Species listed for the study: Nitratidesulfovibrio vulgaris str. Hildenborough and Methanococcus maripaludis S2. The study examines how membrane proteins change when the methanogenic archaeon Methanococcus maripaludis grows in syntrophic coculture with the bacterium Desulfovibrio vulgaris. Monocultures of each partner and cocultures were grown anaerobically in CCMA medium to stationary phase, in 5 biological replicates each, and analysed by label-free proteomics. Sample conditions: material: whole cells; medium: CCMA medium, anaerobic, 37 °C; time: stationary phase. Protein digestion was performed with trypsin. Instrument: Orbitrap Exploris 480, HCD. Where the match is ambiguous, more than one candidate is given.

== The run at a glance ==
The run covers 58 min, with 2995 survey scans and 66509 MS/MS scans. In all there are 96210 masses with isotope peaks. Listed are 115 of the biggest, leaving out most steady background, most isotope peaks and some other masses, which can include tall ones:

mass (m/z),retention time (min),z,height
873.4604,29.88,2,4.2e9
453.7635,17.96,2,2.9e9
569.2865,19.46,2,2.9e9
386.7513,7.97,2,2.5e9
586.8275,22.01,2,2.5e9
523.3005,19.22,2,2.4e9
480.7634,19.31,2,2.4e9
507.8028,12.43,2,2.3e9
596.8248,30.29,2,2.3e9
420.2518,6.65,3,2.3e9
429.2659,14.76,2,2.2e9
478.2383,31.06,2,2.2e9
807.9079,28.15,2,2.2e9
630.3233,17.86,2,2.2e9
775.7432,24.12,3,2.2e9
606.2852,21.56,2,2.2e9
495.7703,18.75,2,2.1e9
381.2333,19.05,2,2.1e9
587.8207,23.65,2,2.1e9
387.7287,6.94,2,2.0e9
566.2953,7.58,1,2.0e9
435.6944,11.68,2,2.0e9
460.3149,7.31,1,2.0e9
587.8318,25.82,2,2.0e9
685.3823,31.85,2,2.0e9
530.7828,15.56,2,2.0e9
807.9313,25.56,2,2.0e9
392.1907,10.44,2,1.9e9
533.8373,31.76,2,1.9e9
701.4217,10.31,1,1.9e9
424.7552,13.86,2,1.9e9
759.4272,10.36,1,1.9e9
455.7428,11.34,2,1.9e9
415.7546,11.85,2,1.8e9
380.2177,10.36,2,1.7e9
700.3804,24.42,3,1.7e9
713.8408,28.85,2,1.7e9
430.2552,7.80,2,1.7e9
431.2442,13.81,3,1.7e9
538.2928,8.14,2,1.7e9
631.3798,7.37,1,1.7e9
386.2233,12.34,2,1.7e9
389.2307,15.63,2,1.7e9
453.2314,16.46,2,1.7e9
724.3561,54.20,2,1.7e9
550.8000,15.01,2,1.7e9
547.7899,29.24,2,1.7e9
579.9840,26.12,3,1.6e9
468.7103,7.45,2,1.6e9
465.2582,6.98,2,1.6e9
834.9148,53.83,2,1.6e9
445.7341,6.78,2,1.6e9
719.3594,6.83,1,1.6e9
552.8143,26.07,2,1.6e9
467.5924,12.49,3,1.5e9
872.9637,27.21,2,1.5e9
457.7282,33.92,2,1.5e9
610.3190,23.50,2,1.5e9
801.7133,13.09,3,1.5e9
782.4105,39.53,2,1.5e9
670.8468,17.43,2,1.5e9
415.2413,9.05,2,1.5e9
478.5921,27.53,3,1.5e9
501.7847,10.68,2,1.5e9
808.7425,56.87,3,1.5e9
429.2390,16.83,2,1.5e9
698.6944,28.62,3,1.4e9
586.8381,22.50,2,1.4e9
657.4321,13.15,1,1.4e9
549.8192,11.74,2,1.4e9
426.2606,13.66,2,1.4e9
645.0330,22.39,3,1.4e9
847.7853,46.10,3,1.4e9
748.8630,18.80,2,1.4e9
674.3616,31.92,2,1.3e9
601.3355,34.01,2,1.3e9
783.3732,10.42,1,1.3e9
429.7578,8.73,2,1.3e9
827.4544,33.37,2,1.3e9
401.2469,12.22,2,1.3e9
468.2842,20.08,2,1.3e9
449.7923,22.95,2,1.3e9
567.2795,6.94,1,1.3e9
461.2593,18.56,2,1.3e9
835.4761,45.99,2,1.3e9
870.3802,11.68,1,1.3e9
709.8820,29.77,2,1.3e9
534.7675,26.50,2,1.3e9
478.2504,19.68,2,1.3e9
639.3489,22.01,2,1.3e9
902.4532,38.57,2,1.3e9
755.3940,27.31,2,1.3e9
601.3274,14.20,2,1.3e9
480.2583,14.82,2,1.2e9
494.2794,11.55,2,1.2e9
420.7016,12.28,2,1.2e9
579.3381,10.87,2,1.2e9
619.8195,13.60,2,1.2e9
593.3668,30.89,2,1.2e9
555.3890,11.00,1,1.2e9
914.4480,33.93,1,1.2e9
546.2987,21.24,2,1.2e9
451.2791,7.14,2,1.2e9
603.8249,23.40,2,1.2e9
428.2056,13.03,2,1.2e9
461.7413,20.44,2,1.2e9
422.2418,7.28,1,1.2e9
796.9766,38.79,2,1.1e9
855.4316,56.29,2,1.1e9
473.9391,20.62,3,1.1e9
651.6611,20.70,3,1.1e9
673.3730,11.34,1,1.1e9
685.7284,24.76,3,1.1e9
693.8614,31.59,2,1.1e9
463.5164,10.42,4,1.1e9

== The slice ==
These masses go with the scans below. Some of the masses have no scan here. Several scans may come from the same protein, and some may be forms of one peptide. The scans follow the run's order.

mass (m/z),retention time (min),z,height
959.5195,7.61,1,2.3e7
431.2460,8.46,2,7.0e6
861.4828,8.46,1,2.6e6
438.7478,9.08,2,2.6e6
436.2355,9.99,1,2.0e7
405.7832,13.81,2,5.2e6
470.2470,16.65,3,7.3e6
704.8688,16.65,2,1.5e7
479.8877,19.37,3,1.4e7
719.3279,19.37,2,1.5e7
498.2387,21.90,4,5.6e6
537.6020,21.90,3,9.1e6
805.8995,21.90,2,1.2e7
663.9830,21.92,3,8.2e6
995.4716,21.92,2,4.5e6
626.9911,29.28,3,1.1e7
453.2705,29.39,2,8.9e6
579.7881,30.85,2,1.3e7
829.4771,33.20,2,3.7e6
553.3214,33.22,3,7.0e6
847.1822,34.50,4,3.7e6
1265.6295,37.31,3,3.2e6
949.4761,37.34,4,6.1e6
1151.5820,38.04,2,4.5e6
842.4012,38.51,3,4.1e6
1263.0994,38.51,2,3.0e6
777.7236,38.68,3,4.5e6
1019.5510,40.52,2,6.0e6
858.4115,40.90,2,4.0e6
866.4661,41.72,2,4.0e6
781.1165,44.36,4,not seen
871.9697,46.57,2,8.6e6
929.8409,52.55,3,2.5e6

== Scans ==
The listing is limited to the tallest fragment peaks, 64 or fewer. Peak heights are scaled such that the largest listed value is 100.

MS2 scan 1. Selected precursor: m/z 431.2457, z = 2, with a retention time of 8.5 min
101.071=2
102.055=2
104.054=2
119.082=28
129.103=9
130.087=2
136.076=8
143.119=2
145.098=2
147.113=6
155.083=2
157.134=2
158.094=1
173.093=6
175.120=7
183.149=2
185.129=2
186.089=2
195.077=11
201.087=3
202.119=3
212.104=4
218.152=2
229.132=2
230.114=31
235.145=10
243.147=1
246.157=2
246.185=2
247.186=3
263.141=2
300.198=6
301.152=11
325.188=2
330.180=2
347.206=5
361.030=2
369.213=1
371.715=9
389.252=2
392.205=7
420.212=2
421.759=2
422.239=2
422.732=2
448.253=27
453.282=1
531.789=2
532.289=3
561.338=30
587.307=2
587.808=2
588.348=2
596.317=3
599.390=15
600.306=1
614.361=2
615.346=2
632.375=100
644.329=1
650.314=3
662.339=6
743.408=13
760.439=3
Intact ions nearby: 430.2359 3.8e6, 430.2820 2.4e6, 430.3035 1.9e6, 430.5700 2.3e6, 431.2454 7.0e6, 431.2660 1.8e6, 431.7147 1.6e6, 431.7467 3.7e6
Identified fragments:
175.120 → y1
246.157 → y2
347.206 → y3
448.253 → y4
561.338 → y5
632.375 → y6
760.439 → y7
230.114 → b2
301.152 → b3
158.094 → y1-NH3
229.132 → y2-NH3
330.180 → y3-NH3
614.361 → y6-H2O
615.346 → y6-NH3
743.408 → y7-NH3
371.715 → y7-H2O^2
212.104 → b2-H2O
202.119 → a2
422.239 → precursor-H2O^2
422.732 → precursor-NH3^2
145.098 → int TA-CO
155.083 → int TA-H2O
157.134 → int AI-CO
173.093 → int TA
185.129 → int AI
101.071 → imm(Q)
Candidates: {"TQAITTAR": "high, 99%"}
Protein: DUF2134 domain-containing protein (DVU_3344, Q725T0, Nitratidesulfovibrio vulgaris)

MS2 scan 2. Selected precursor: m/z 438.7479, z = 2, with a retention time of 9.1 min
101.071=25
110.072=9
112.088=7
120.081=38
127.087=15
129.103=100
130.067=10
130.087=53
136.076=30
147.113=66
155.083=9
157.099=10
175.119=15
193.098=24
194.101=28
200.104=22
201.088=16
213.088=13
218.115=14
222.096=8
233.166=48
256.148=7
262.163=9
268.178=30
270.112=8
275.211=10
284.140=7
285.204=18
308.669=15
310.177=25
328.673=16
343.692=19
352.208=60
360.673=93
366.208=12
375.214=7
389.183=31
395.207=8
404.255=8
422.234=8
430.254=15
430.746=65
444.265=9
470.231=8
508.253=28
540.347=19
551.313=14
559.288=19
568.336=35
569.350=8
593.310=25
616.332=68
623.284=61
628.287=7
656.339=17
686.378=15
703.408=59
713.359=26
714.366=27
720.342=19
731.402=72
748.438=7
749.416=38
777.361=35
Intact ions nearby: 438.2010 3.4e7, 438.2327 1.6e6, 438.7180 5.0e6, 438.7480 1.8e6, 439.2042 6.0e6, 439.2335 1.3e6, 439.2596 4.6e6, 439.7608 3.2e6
Identified fragments:
147.113 → y1
275.211 → y2
404.255 → y3
616.332 → y5
308.669 → y5^2
129.103 → y1-H2O
130.087 → y1-NH3
713.359 → b6-NH3
233.166 → a2
120.081 → imm(F)
Candidates: {"FIPDEKK": "low, 45%"}
Protein: O-phosphoserine--tRNA(Cys) ligase (sepS, Q6LZE1, Methanococcus maripaludis), if the peptide is right
Probably co-isolated: VGPDSM[+15.9949]VR, 2+, precursor 438.72. Ions: b2 157.099, y1 175.119, y4 508.253, y5 623.284, y6 720.342, y7 777.361

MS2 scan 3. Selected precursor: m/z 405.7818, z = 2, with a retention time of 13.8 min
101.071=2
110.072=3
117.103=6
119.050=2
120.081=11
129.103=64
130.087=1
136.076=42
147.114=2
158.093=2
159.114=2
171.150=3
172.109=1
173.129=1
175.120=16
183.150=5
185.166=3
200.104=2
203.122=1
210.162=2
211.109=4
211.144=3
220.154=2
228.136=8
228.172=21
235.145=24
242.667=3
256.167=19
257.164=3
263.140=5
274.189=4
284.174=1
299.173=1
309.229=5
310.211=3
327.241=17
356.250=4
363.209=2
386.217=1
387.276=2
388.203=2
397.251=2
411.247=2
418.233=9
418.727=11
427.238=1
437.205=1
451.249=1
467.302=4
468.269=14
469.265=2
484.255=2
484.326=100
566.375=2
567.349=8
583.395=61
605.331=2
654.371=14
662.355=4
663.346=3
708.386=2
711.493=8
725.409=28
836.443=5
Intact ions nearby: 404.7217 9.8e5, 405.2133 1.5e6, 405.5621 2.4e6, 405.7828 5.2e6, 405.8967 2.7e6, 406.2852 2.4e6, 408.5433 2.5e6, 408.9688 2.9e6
Identified fragments:
175.120 → y1
274.189 → y2
387.276 → y3
484.326 → y4
242.667 → y4^2
583.395 → y5
711.493 → y6
356.250 → y6^2
228.172 → b2
327.241 → b3
158.093 → y1-NH3
257.164 → y2-NH3
467.302 → y4-NH3
566.375 → y5-NH3
210.162 → b2-H2O
211.144 → b2-NH3
309.229 → b3-H2O
310.211 → b3-NH3
Candidates: {"VKVPIVR": "high, 98%"}
Protein: O-phosphoserine--tRNA(Cys) ligase (sepS, Q6LZE1, Methanococcus maripaludis)
Probably co-isolated: YVVQASVGHVR, 3+, precursor 405.56. Ions: b2 263.140, y3 411.247, y4 468.269, y6 654.371, y7 725.409

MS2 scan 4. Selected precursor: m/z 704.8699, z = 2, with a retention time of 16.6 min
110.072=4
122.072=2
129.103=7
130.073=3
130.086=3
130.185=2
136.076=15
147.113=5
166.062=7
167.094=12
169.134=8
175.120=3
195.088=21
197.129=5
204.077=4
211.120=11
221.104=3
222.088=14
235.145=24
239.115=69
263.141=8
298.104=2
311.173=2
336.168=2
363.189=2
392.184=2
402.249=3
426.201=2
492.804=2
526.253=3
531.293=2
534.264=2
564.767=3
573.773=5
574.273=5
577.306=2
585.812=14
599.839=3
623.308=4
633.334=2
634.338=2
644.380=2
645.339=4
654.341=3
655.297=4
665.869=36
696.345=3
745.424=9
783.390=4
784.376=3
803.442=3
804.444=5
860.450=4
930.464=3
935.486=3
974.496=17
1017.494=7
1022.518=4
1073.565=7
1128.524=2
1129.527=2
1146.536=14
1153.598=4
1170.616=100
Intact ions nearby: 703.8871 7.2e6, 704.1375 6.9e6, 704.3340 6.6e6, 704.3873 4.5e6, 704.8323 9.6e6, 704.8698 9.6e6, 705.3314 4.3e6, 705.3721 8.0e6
Identified fragments:
175.120 → y1
402.249 → y3
531.293 → y4
644.380 → y5
745.424 → y6
860.450 → y7
974.496 → y8
1073.565 → y9
1170.616 → y10
585.812 → y10^2
654.341 → y11^2
239.115 → b2
336.168 → b3
1153.598 → y10-NH3
645.339 → y11-H2O^2
221.104 → b2-H2O
211.120 → a2
169.134 → int PV-CO
197.129 → int PV
311.173 → int PVN
426.201 → int PVND
110.072 → imm(H)
Candidates: {"THPVNDTIENLR": "high, 99%"}
Protein: O-phosphoserine--tRNA(Cys) ligase (sepS, Q6LZE1, Methanococcus maripaludis)

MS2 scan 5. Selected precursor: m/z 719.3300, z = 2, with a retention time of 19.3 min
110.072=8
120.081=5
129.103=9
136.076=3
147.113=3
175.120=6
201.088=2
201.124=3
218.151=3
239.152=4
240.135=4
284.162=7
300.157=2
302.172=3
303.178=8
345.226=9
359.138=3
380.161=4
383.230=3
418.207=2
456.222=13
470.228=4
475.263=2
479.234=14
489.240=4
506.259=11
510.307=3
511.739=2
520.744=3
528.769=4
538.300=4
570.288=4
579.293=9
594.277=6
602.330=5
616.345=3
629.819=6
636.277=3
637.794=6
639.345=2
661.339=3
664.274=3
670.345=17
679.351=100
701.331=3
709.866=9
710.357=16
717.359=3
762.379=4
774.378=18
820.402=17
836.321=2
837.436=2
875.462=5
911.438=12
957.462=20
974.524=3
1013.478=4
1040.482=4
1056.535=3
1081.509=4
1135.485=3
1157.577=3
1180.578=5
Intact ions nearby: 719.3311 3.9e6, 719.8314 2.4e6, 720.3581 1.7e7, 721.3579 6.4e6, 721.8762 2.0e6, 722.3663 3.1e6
Identified fragments:
175.120 → y1
303.178 → y3
418.207 → y4
489.240 → y5
602.330 → y6
717.359 → y7
774.378 → y8
911.438 → y9
456.222 → y9^2
1040.482 → y10
520.744 → y10^2
594.277 → y11^2
637.794 → y12^2
664.274 → b5
836.321 → b7
1135.485 → b10
511.739 → y10-H2O^2
380.161 → b3-H2O
636.277 → a5
300.157 → int DIA
110.072 → imm(H)
120.081 → imm(F)
136.076 → imm(Y)
Candidates: {"YSFEHGDIADAGR": "high, 99%"}
Protein: dTDP-glucose 4,6-dehydratase (rfbB, Q72CB9, Nitratidesulfovibrio vulgaris)

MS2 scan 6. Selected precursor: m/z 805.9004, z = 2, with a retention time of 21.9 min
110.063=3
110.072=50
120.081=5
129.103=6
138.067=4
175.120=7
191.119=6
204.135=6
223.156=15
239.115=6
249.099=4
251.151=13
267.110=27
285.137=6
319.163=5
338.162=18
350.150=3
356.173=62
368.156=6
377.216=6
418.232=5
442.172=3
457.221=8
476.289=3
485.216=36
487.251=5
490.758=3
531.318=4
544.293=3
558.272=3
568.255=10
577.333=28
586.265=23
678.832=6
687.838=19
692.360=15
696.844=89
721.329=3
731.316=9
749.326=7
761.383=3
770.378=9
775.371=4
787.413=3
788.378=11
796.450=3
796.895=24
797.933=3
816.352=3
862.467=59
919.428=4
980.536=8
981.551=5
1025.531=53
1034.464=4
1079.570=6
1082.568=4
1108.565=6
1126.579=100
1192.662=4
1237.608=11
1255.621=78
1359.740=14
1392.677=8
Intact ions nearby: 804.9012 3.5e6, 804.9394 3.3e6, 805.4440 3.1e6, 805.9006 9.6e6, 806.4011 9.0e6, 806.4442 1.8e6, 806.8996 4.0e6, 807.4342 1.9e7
Identified fragments:
175.120 → y1
377.216 → y3
476.289 → y4
577.333 → y5
692.360 → y6
862.467 → y8
1025.531 → y9
1126.579 → y10
1255.621 → y11
1392.677 → y12
696.844 → y12^2
770.378 → y13^2
356.173 → b3
485.216 → b4
586.265 → b5
749.326 → b6
919.428 → b8
1034.464 → b9
568.255 → b10^2
1108.565 → y10-H2O
1237.608 → y11-H2O
687.838 → y12-H2O^2
338.162 → b3-H2O
731.316 → b6-H2O
191.119 → a2
457.221 → a4
558.272 → a5
721.329 → a6
796.895 → precursor-H2O^2
239.115 → int HE-CO
249.099 → int HE-H2O
267.110 → int HE
285.137 → int FH
350.150 → int HET-H2O
368.156 → int HET
110.072 → imm(H)
120.081 → imm(F)
Candidates: {"AFHETYGLDTVTTR": "high, 99%"}
Protein: dTDP-glucose 4,6-dehydratase (rfbB, Q72CB9, Nitratidesulfovibrio vulgaris)

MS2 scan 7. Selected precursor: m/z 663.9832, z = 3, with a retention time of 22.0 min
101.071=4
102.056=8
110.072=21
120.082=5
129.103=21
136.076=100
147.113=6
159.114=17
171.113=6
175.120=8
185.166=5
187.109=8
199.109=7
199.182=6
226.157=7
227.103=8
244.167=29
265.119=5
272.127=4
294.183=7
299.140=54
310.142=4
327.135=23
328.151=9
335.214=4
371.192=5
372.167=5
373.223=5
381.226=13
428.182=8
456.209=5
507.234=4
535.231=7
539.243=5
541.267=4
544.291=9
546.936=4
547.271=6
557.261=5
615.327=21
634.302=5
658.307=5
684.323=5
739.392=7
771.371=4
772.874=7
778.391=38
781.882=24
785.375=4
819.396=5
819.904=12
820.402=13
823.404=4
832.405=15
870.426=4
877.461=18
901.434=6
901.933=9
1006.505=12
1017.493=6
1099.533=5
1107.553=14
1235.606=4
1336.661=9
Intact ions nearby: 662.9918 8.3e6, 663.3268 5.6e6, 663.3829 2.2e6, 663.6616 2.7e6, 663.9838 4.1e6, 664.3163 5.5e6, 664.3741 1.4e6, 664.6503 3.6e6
Identified fragments:
147.113 → y1
244.167 → y2
381.226 → y3
544.291 → y4
615.327 → y5
778.391 → y6
877.461 → y7
1006.505 → y8
1107.553 → y9
1235.606 → y10
1336.661 → y11
781.882 → y13^2
832.405 → y14^2
327.135 → b2
428.182 → b3
129.103 → y1-H2O
226.157 → y2-H2O
772.874 → y13-H2O^2
823.404 → y14-H2O^2
299.140 → a2
658.307 → precursor-NH3^3
171.113 → int TP-CO
199.109 → int TP
227.103 → int PE
265.119 → int YT
310.142 → int TPE-H2O
328.151 → int TPE
372.167 → int AYH
456.209 → int PETQ
535.231 → int YAYH
557.261 → int PETQT
101.071 → imm(Q)
102.056 → imm(E)
110.072 → imm(H)
136.076 → imm(Y)
Candidates: {"YYTPETQTEVYAYHPK": "high, 99%"}
Protein: O-phosphoserine--tRNA(Cys) ligase (sepS, Q6LZE1, Methanococcus maripaludis)

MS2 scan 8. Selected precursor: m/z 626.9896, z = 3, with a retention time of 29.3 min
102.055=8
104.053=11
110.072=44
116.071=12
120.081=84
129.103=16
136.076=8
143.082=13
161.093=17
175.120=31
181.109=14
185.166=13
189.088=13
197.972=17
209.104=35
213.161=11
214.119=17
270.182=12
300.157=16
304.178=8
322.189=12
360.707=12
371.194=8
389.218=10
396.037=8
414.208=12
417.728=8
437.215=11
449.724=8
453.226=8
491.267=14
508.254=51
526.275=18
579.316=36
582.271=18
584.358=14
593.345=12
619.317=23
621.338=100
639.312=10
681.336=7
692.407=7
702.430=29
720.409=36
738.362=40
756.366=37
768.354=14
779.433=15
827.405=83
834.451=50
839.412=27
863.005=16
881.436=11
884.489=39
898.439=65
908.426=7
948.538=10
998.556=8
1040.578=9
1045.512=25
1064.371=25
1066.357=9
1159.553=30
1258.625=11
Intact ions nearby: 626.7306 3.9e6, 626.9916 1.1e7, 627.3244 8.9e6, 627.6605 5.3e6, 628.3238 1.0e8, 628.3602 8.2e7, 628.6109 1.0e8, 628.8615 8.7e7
Identified fragments:
175.120 → y1
389.218 → y3
526.275 → y4
756.366 → y6
827.405 → y7
414.208 → y7^2
898.439 → y8
449.724 → y8^2
1045.512 → y9
1159.553 → y10
1258.625 → y11
209.104 → b2
322.189 → b3
437.215 → b4
508.254 → b5
621.338 → b6
720.409 → b7
360.707 → b7^2
834.451 → b8
417.728 → b8^2
491.267 → b9^2
738.362 → y6-H2O
304.178 → b3-H2O
181.109 → a2
593.345 → a6
143.082 → int AA
185.166 → int IV-CO
213.161 → int IV
214.119 → int VN
300.157 → int AID
371.194 → int AIDA
102.055 → imm(E)
110.072 → imm(H)
120.081 → imm(F)
Candidates: {"HAIDAIVNFAAETHVDR": "high, 99%"}
Protein: dTDP-glucose 4,6-dehydratase (rfbB, Q72CB9, Nitratidesulfovibrio vulgaris)

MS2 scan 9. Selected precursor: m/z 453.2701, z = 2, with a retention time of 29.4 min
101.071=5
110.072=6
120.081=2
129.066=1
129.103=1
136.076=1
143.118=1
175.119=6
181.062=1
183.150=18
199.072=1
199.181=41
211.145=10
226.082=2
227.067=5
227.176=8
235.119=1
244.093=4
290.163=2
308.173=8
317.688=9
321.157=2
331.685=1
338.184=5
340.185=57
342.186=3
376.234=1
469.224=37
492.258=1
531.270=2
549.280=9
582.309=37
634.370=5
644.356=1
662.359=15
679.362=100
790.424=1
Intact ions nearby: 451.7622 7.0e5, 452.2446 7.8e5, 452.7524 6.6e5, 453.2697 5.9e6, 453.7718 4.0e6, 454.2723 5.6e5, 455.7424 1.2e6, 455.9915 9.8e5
Identified fragments:
175.119 → y1
338.184 → y2
469.224 → y3
582.309 → y4
679.362 → y5
340.185 → y5^2
227.176 → b2
321.157 → y2-NH3
199.181 → a2
183.150 → int IP-CO
211.145 → int IP
342.186 → int PLM
136.076 → imm(Y)
Candidates: {"LIPLMYR": "high, 99%"}
Protein: dTDP-glucose 4,6-dehydratase (rfbB, Q72CB9, Nitratidesulfovibrio vulgaris)

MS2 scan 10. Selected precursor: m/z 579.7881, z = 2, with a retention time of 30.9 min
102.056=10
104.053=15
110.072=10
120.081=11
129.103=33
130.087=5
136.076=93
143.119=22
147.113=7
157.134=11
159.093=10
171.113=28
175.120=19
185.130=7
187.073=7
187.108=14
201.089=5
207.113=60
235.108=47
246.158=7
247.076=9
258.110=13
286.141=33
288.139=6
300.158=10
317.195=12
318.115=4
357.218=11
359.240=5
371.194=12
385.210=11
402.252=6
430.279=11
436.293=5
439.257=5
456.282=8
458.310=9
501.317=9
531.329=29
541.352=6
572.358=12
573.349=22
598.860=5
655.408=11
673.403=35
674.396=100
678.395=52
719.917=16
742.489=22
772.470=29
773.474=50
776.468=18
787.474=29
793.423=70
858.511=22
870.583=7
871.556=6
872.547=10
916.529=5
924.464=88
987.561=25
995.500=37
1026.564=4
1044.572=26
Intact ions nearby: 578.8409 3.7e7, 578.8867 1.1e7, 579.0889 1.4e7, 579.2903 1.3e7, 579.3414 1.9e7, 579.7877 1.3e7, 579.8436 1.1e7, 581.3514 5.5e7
Identified fragments:
175.120 → y1
246.158 → y2
317.195 → y3
430.279 → y4
531.329 → y5
678.395 → y6
793.423 → y7
924.464 → y8
995.500 → y9
235.108 → b2
207.113 → a2
157.134 → int LA-CO
185.130 → int LA
247.076 → int MD
318.115 → int AMD
357.218 → int TLAA
104.053 → imm(M)
120.081 → imm(F)
136.076 → imm(Y)
Candidates: {"YAMDFTLAAR": "high, 99%"}
Protein: dTDP-glucose 4,6-dehydratase (rfbB, Q72CB9, Nitratidesulfovibrio vulgaris)
Probably co-isolated: LGEALTDVLAR, 2+, precursor 579.33. Ions: b2 171.113, b3 300.158, y3 359.240, b4 371.194, y4 458.310, y7 787.474, y8 858.511, y10 1044.572

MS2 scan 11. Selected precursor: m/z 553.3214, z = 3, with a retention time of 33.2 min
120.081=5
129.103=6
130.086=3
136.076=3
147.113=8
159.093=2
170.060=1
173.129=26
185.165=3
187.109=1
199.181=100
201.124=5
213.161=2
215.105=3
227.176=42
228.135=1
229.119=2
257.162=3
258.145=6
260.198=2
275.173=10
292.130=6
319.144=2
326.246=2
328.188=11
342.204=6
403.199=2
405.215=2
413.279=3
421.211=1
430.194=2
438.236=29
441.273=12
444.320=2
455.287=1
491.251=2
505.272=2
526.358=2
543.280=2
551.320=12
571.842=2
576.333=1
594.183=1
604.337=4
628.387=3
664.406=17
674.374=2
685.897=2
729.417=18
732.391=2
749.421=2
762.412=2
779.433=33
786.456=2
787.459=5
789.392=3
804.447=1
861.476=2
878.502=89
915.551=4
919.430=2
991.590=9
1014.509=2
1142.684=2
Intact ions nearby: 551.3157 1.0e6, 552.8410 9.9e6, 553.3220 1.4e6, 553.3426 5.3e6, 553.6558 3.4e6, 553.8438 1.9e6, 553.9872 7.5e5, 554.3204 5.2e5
Identified fragments:
147.113 → y1
260.198 → y2
444.320 → y4
674.374 → y6
787.459 → y7
915.551 → y8
1142.684 → y10
571.842 → y10^2
628.387 → y11^2
685.897 → y12^2
729.417 → y13^2
201.124 → b2
129.103 → y1-H2O
130.086 → y1-NH3
173.129 → a2
Candidates: {"SLSDINLKIDDIALK": "high, 99%"}
Protein: O-phosphoserine--tRNA(Cys) ligase (sepS, Q6LZE1, Methanococcus maripaludis)
Probably co-isolated: LIVDLIYQK, 2+, precursor 552.84. Ions: b2 227.176, y2 275.173, b3 326.246, y3 438.236, b4 441.273, y4 551.320, y5 664.406, y6 779.433, y7 878.502, y8 991.590

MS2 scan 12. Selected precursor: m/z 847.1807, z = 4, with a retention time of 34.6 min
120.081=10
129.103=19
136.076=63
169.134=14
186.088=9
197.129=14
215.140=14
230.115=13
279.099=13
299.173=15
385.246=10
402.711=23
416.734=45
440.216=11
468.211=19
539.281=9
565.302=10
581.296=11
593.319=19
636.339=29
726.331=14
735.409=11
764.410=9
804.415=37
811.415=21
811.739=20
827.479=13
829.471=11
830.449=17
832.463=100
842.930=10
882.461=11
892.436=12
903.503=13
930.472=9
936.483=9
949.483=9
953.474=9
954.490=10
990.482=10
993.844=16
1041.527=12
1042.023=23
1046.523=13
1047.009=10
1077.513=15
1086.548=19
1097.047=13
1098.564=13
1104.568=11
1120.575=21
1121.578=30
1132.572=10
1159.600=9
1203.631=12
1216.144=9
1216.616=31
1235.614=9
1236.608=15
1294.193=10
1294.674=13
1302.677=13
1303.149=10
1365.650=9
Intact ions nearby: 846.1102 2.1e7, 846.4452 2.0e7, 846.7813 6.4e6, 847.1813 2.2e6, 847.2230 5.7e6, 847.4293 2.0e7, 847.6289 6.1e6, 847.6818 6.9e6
Identified fragments:
593.319 → y5
804.415 → y7
402.711 → y7^2
990.482 → y9
1077.513 → y10
953.474 → y19^2
1046.523 → y20^2
1097.047 → y21^2
1132.572 → y22^2
1216.616 → y24^2
811.415 → y24^3
892.436 → y27^3
1086.548 → y33^3
186.088 → b2
299.173 → b3
954.490 → b10
1294.674 → b14
468.211 → b5-NH3
581.296 → b6-NH3
936.483 → b10-H2O
1104.568 → b12-H2O
842.930 → precursor-NH3^4
Candidates: {"QGIADLLAGDPAATWDTGKGVVTASGEPNPHSPR": "fairly high, 90%"}
Protein: DUF2134 domain-containing protein (DVU_3344, Q725T0, Nitratidesulfovibrio vulgaris)

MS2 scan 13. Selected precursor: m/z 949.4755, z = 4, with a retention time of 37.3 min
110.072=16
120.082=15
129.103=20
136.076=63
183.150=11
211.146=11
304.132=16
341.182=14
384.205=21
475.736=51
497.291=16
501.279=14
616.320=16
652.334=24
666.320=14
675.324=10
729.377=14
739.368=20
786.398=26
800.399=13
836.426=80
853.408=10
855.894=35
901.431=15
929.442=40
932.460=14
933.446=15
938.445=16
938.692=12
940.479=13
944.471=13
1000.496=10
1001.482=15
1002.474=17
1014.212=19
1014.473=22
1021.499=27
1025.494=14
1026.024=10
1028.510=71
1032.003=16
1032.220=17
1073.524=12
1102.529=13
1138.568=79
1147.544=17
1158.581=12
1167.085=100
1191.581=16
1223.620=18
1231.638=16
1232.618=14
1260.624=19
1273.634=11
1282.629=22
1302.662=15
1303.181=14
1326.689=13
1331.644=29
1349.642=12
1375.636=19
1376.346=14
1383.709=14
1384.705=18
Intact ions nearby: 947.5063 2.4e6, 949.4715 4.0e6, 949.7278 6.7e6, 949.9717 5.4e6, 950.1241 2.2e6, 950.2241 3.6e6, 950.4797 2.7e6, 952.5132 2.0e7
Identified fragments:
652.334 → y6
739.368 → y7
853.408 → y8
475.736 → y9^2
1021.499 → y10
1231.638 → y12
616.320 → y12^2
940.479 → y17^2
1138.568 → y21^2
1167.085 → y22^2
1223.620 → y23^2
1302.662 → y25^2
384.205 → b3
497.291 → b4
800.399 → b7
929.442 → b8
1028.510 → b9
1191.581 → b10
1349.642 → b12
675.324 → b12^2
1032.003 → b19^2
1282.629 → b23^2
129.103 → y1-H2O
932.460 → y9-H2O
933.446 → y9-NH3
1158.581 → y22-NH3^2
1331.644 → b12-H2O
666.320 → b12-H2O^2
1273.634 → b23-H2O^2
183.150 → int PL-CO
211.146 → int PL
110.072 → imm(H)
120.082 → imm(F)
136.076 → imm(Y)
Candidates: {"FVHISTDEVYGTLGPEGLFREDTPLAPNSPYSASK": "high, 99%"}
Protein: dTDP-glucose 4,6-dehydratase (rfbB, Q72CB9, Nitratidesulfovibrio vulgaris)

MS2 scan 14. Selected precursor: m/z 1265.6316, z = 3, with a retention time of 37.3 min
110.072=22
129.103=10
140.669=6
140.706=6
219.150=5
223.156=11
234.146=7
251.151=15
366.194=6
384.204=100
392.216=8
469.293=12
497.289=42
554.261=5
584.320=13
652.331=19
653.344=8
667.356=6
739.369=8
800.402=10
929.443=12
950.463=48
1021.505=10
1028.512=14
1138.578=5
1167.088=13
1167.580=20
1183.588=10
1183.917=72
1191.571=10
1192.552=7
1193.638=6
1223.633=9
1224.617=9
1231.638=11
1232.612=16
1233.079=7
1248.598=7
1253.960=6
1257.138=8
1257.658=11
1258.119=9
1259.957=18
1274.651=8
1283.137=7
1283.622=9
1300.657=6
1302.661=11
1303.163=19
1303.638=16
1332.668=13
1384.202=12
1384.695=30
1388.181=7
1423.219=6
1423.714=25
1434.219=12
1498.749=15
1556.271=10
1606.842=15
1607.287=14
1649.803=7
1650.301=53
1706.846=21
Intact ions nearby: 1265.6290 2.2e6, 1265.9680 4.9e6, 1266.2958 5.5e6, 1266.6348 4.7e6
The same neutral mass as scan 13, in a different charge state and at about the same time. Recurring here: scan 13's y6, y7, y10, y12, y21^2, y22^2, y23^2 and y25^2.
Identified fragments:
234.146 → y2
392.216 → y4
652.331 → y6
739.369 → y7
950.463 → y9
1021.505 → y10
1231.638 → y12
1332.668 → y13
1138.578 → y21^2
1167.088 → y22^2
1223.633 → y23^2
1302.661 → y25^2
1384.202 → y26^2
1649.803 → y31^2
1183.588 → y33^3
384.204 → b3
497.289 → b4
584.320 → b5
800.402 → b7
929.443 → b8
1028.512 → b9
1191.571 → b10
1248.598 → b11
1423.219 → b26^2
129.103 → y1-H2O
366.194 → b3-H2O
667.356 → b6-H2O
219.150 → a2
469.293 → a4
1259.957 → precursor-NH3^3
223.156 → int HI-CO
251.151 → int HI
110.072 → imm(H)
1167.580 → y22^2 iso1
1303.163 → y25^2 iso1
1384.695 → y26^2 iso1
Candidates: {"FVHISTDEVYGTLGPEGLFREDTPLAPNSPYSASK": "high, 99%"}
Protein: dTDP-glucose 4,6-dehydratase (rfbB, Q72CB9, Nitratidesulfovibrio vulgaris)

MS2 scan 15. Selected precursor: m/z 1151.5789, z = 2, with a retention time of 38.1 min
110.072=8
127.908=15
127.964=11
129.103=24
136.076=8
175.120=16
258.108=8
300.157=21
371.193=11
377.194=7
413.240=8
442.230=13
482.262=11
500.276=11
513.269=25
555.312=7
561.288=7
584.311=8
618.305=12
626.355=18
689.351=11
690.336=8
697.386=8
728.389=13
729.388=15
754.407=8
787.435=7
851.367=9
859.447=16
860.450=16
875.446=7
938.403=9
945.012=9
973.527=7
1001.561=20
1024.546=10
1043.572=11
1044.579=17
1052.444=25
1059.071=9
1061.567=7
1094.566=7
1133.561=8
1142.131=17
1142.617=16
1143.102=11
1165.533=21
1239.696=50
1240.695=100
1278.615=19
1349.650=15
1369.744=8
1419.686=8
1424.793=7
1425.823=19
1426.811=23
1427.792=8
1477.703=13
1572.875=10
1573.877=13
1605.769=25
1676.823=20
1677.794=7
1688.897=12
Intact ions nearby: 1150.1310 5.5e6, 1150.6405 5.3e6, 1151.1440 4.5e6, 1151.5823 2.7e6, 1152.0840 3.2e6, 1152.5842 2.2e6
Identified fragments:
175.120 → y1
377.194 → y3
851.367 → y8
938.403 → y9
1052.444 → y10
1165.533 → y11
1278.615 → y12
1349.650 → y13
1477.703 → y14
1605.769 → y16
1676.823 → y17
258.108 → b3
371.193 → b4
442.230 → b5
513.269 → b6
626.355 → b7
697.386 → b8
754.407 → b9
1024.546 → b12
Candidates: {"AADIAALAGAQALINSSGNTDMAR": "high, 99%"}
Protein: DUF2134 domain-containing protein (DVU_3344, Q725T0, Nitratidesulfovibrio vulgaris)
Probably co-isolated: IADLSLDFGKPVALGIAGPGMTR, 2+, precursor 1150.14. Ions: b3 300.157, b4 413.240, b5 500.276, y6 618.305, b7 728.389, y9 859.447, y11 1043.572, y13 1239.696

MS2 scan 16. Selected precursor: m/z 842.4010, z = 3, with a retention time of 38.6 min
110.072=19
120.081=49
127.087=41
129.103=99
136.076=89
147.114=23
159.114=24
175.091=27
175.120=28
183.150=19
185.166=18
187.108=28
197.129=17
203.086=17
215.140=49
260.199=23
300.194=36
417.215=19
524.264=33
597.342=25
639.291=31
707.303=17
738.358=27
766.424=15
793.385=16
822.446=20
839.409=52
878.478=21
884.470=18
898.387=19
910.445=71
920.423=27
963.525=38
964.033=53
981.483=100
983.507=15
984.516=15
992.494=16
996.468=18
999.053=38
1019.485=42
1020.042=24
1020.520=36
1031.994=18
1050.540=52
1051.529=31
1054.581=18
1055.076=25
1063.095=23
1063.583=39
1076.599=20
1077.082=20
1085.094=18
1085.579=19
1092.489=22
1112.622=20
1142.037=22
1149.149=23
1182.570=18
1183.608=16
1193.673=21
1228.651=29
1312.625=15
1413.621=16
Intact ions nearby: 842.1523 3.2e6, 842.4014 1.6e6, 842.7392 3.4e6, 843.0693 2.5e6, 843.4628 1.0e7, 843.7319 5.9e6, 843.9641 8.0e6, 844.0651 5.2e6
Identified fragments:
175.120 → y1
524.264 → y3
639.291 → y4
738.358 → y5
839.409 → y6
910.445 → y7
981.483 → y8
996.468 → y17^2
1031.994 → y18^2
1142.037 → y20^2
1413.621 → b13-H2O
707.303 → b13-H2O^2
215.140 → a2
110.072 → imm(H)
120.081 → imm(F)
136.076 → imm(Y)
Candidates: {"ELGYAPEHSFENGLAATVDWYR": "fairly high, 90%"}
Protein: dTDP-glucose 4,6-dehydratase (rfbB, Q72CB9, Nitratidesulfovibrio vulgaris)

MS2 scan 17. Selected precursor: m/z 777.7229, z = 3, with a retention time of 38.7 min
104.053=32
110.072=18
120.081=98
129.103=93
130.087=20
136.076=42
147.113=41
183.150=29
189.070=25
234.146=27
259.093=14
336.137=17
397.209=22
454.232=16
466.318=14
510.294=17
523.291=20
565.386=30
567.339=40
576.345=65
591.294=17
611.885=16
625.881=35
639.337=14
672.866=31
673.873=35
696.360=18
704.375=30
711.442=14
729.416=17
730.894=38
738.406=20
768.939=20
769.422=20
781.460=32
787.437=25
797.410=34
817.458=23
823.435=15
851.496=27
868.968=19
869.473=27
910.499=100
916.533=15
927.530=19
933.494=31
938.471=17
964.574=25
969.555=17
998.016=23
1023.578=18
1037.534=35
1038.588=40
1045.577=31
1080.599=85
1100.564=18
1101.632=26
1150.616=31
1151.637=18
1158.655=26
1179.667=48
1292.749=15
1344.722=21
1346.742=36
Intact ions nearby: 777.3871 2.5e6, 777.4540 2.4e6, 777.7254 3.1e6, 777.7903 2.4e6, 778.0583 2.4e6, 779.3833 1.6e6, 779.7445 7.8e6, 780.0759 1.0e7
Identified fragments:
147.113 → y1
823.435 → y6
938.471 → y7
1037.534 → y8
1150.616 → y9
1346.742 → y11
673.873 → y11^2
730.894 → y12^2
787.437 → y13^2
868.968 → y14^2
933.494 → y15^2
998.016 → y16^2
189.070 → b2
336.137 → b3
129.103 → y1-H2O
130.087 → y1-NH3
104.053 → imm(M)
120.081 → imm(F)
136.076 → imm(Y)
869.473 → y14^2 iso1
Candidates: {"MGFEEYINPVIVDERDIYK at M+1": "high, 99%"}
Protein: O-phosphoserine--tRNA(Cys) ligase (sepS, Q6LZE1, Methanococcus maripaludis)

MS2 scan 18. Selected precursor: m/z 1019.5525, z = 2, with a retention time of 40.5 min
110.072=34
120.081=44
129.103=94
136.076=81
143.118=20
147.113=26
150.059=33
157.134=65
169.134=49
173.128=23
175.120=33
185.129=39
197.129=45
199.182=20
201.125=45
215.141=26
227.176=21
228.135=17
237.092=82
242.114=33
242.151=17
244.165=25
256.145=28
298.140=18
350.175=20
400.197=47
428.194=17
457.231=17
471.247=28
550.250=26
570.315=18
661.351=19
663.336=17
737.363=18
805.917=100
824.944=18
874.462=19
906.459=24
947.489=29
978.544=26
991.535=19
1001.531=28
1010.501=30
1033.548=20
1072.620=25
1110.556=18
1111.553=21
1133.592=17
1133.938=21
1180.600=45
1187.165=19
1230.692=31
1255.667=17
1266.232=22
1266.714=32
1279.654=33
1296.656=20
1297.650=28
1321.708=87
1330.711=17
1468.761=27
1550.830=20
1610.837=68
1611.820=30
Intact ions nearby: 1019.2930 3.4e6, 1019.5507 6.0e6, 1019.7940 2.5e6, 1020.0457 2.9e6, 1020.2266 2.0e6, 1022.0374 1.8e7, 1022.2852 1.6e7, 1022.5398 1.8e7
Identified fragments:
147.113 → y1
1321.708 → y12
661.351 → y12^2
1468.761 → y13
906.459 → y16^2
227.176 → b2
471.247 → b4
570.315 → b5
129.103 → y1-H2O
199.182 → a2
120.081 → imm(F)
Candidates: {"ILEDVFPEFKDLTAVSSK": "fairly high, 90%"}
Protein: O-phosphoserine--tRNA(Cys) ligase (sepS, Q6LZE1, Methanococcus maripaludis)

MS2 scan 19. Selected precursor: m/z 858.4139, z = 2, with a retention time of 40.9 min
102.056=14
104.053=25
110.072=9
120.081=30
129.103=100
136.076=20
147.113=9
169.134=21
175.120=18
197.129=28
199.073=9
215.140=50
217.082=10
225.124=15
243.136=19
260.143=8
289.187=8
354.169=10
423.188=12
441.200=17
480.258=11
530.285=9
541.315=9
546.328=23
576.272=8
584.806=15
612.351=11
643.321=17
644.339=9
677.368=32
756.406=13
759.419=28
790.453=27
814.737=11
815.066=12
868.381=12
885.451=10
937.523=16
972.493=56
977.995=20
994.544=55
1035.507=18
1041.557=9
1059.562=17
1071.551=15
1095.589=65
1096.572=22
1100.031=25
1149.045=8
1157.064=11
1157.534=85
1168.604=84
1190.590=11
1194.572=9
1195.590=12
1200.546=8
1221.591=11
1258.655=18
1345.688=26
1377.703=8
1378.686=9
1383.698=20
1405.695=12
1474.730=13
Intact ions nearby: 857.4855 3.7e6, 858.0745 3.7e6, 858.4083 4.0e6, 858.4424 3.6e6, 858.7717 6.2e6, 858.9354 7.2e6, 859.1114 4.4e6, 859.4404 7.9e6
Identified fragments: none made
Candidates: no peptide assigned

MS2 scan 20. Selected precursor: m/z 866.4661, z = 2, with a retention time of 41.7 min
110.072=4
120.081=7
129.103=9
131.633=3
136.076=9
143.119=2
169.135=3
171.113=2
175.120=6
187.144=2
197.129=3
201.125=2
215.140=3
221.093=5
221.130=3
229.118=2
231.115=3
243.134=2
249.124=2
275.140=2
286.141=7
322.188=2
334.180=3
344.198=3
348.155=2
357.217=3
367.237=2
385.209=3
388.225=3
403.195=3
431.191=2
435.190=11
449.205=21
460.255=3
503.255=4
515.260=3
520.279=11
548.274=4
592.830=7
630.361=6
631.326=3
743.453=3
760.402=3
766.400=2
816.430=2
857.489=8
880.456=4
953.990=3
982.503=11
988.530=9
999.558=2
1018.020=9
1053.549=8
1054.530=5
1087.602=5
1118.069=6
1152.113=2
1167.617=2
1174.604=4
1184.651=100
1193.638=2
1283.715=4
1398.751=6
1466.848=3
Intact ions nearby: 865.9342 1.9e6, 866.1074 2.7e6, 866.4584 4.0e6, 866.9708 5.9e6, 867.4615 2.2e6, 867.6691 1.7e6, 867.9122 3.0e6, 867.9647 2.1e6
Identified fragments:
175.120 → y1
460.255 → y4
630.361 → y6
743.453 → y7
857.489 → y8
988.530 → y9
1087.602 → y10
1184.651 → y11
592.830 → y11^2
1283.715 → y12
1398.751 → y13
221.093 → b2
334.180 → b3
449.205 → b4
548.274 → b5
1167.617 → y11-NH3
431.191 → b4-H2O
520.279 → a5
143.119 → int GI-CO
169.135 → int VP-CO
171.113 → int GI
197.129 → int VP
201.125 → int ID-CO
229.118 → int ID
286.141 → int GID
385.209 → int GIDV
136.076 → imm(Y)
Candidates: {"YGIDVPVMNLGLGVER": "high, 99%"}
Protein: O-phosphoserine--tRNA(Cys) ligase (sepS, Q6LZE1, Methanococcus maripaludis)

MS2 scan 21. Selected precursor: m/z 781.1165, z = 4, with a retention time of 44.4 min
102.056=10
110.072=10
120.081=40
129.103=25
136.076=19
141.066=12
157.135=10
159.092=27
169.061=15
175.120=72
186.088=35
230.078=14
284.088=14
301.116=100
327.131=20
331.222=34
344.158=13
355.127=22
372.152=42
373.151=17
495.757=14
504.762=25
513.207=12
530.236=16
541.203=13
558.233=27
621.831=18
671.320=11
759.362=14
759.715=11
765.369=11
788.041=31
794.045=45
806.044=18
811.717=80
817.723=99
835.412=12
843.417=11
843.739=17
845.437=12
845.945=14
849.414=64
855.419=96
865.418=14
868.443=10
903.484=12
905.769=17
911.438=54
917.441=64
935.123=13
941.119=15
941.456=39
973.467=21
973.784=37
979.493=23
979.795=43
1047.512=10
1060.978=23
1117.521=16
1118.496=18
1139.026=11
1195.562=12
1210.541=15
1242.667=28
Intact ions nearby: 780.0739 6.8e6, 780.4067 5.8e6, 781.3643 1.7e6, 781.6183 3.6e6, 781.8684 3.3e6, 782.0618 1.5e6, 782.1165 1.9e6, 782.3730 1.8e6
Identified fragments:
175.120 → y1
331.222 → y2
504.762 → y7^2
794.045 → y19^3
817.723 → y20^3
855.419 → y21^3
917.441 → y22^3
941.119 → y23^3
186.088 → b2
301.116 → b3
372.152 → b4
558.233 → b5
671.320 → b6
495.757 → y7-H2O^2
169.061 → b2-NH3
284.088 → b3-NH3
355.127 → b4-NH3
541.203 → b5-NH3
911.438 → b9-NH3
344.158 → a4
530.236 → a5
230.078 → int ND
373.151 → int DAW
102.056 → imm(E)
120.081 → imm(F)
136.076 → imm(Y)
159.092 → imm(W)
941.456 → y23^3 iso1
Candidates: {"ANDAWLASVESGAYREFMDRWYGDRR": "fairly high, 90%"}
Protein: dTDP-glucose 4,6-dehydratase (rfbB, Q72CB9, Nitratidesulfovibrio vulgaris)

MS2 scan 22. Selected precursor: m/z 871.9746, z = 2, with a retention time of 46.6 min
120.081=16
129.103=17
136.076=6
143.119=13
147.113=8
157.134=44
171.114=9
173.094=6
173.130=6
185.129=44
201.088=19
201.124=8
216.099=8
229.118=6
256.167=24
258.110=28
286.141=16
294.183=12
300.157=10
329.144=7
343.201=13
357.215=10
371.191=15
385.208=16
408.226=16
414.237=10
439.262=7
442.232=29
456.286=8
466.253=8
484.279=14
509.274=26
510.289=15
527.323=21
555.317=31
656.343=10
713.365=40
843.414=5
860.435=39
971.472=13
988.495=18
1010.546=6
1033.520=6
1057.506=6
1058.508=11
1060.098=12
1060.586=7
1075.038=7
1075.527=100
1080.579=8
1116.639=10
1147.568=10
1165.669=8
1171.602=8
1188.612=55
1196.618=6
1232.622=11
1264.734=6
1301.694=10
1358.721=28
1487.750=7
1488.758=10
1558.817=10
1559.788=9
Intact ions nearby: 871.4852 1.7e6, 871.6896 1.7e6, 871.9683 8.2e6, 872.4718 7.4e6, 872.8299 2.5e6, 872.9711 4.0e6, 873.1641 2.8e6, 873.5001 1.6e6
Identified fragments:
147.113 → y1
294.183 → y2
408.226 → y3
509.274 → y4
656.343 → y5
713.365 → y6
860.435 → y7
988.495 → y8
1075.527 → y9
1188.612 → y10
1301.694 → y11
1358.721 → y12
1487.750 → y13
185.129 → b2
256.167 → b3
385.208 → b4
442.232 → b5
555.317 → b6
129.103 → y1-H2O
843.414 → y7-NH3
971.472 → y8-NH3
1057.506 → y9-H2O
1058.508 → y9-NH3
157.134 → a2
357.215 → a4
414.237 → a5
527.323 → a6
143.119 → int GL-CO
171.114 → int GL
173.094 → int AE-CO
173.130 → int LS-CO
201.088 → int AE
201.124 → int LS
216.099 → int SQ
258.110 → int AEG
300.157 → int EGL
120.081 → imm(F)
1488.758 → y13 iso1
Candidates: {"AIAEGLLSQFGFTNFK": "fairly high, 90%"}
Protein: O-phosphoserine--tRNA(Cys) ligase (sepS, Q6LZE1, Methanococcus maripaludis)

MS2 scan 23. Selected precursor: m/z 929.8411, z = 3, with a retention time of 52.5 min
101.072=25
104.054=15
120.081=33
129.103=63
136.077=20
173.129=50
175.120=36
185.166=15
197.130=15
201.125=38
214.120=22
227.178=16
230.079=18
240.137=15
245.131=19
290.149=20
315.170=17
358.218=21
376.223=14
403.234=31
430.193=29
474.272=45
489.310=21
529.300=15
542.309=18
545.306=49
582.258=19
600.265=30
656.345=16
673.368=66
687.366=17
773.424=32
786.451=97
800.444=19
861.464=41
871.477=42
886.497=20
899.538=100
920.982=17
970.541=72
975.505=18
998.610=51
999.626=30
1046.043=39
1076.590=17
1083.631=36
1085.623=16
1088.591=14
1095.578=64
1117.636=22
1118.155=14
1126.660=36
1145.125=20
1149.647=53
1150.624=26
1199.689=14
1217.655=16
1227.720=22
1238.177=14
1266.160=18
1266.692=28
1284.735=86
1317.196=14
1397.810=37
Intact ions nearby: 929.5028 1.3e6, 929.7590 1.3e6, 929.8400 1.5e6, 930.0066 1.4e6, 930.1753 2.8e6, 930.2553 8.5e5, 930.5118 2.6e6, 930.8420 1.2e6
Identified fragments:
175.120 → y1
290.149 → y2
403.234 → y3
474.272 → y4
545.306 → y5
673.368 → y6
786.451 → y7
899.538 → y8
998.610 → y9
1126.660 → y10
1227.720 → y11
1284.735 → y12
1397.810 → y13
1085.623 → y20^2
201.125 → b2
315.170 → b3
430.193 → b4
656.345 → y6-NH3
600.265 → b6-H2O
173.129 → a2
214.120 → int NV
227.178 → int LL
230.079 → int ND
245.131 → int PF
358.218 → int PFI
101.072 → imm(Q)
120.081 → imm(F)
Candidates: {"SINDSTPFITTNVLGTQVLLQAALDR": "high, 99%"}
Protein: dTDP-glucose 4,6-dehydratase (rfbB, Q72CB9, Nitratidesulfovibrio vulgaris)

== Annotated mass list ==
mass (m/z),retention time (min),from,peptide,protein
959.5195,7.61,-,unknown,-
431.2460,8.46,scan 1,TQAITTAR,DUF2134 domain-containing protein (Q725T0)
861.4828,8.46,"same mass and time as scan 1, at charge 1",TQAITTAR,DUF2134 domain-containing protein (Q725T0)
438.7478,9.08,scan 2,FIPDEKK (only a guess),"sepS, if the peptide is right"
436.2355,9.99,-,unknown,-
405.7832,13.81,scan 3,VKVPIVR,sepS
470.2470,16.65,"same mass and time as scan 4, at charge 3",THPVNDTIENLR,sepS
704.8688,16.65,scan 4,THPVNDTIENLR,sepS
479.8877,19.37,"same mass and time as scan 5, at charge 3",YSFEHGDIADAGR,rfbB
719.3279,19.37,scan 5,YSFEHGDIADAGR,rfbB
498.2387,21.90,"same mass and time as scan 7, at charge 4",YYTPETQTEVYAYHPK,sepS
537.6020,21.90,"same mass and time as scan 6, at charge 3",AFHETYGLDTVTTR,rfbB
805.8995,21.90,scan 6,AFHETYGLDTVTTR,rfbB
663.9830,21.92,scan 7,YYTPETQTEVYAYHPK,sepS
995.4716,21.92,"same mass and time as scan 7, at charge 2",YYTPETQTEVYAYHPK,sepS
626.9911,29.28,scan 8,HAIDAIVNFAAETHVDR,rfbB
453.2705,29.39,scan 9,LIPLMYR,rfbB
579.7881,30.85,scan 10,YAMDFTLAAR,rfbB
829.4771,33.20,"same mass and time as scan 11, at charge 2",SLSDINLKIDDIALK,sepS
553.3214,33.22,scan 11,SLSDINLKIDDIALK,sepS
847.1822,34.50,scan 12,QGIADLLAGDPAATWDTGKGVVTASGEPNPHSPR,DUF2134 domain-containing protein (Q725T0)
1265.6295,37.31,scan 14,FVHISTDEVYGTLGPEGLFREDTPLAPNSPYSASK,rfbB
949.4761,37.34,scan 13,FVHISTDEVYGTLGPEGLFREDTPLAPNSPYSASK,rfbB
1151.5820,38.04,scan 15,AADIAALAGAQALINSSGNTDMAR,DUF2134 domain-containing protein (Q725T0)
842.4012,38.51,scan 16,ELGYAPEHSFENGLAATVDWYR,rfbB
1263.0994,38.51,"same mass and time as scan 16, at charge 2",ELGYAPEHSFENGLAATVDWYR,rfbB
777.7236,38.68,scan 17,MGFEEYINPVIVDERDIYK at M+1,sepS
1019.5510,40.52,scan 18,ILEDVFPEFKDLTAVSSK,sepS
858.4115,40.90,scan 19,unknown,-
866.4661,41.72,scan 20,YGIDVPVMNLGLGVER,sepS
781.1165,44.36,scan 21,ANDAWLASVESGAYREFMDRWYGDRR,rfbB
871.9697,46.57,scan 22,AIAEGLLSQFGFTNFK,sepS
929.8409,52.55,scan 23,SINDSTPFITTNVLGTQVLLQAALDR,rfbB

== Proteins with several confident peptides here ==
- Scans 1, 12 and 15: 3 peptides of DUF2134 domain-containing protein (DVU_3344, Q725T0, Nitratidesulfovibrio vulgaris). These scans cover residues 49-80 and 285-318 of its 389 residues.
- Scans 3, 4, 7, 11, 17, 18, 20 and 22: 8 peptides of O-phosphoserine--tRNA(Cys) ligase (sepS, Q6LZE1, Methanococcus maripaludis). These scans cover residues 45-56, 62-80, 163-180, 248-263, 273-288, 309-324 and 492-513 of its 537 residues. Scan 2 may belong here too.
- Scans 5, 6, 8, 9, 10, 13, 14, 16, 21 and 23: 9 peptides of dTDP-glucose 4,6-dehydratase (rfbB, Q72CB9, Nitratidesulfovibrio vulgaris). These scans cover residues 56-68, 76-118, 123-157, 166-179, 193-199 and 283-340 of its 340 residues.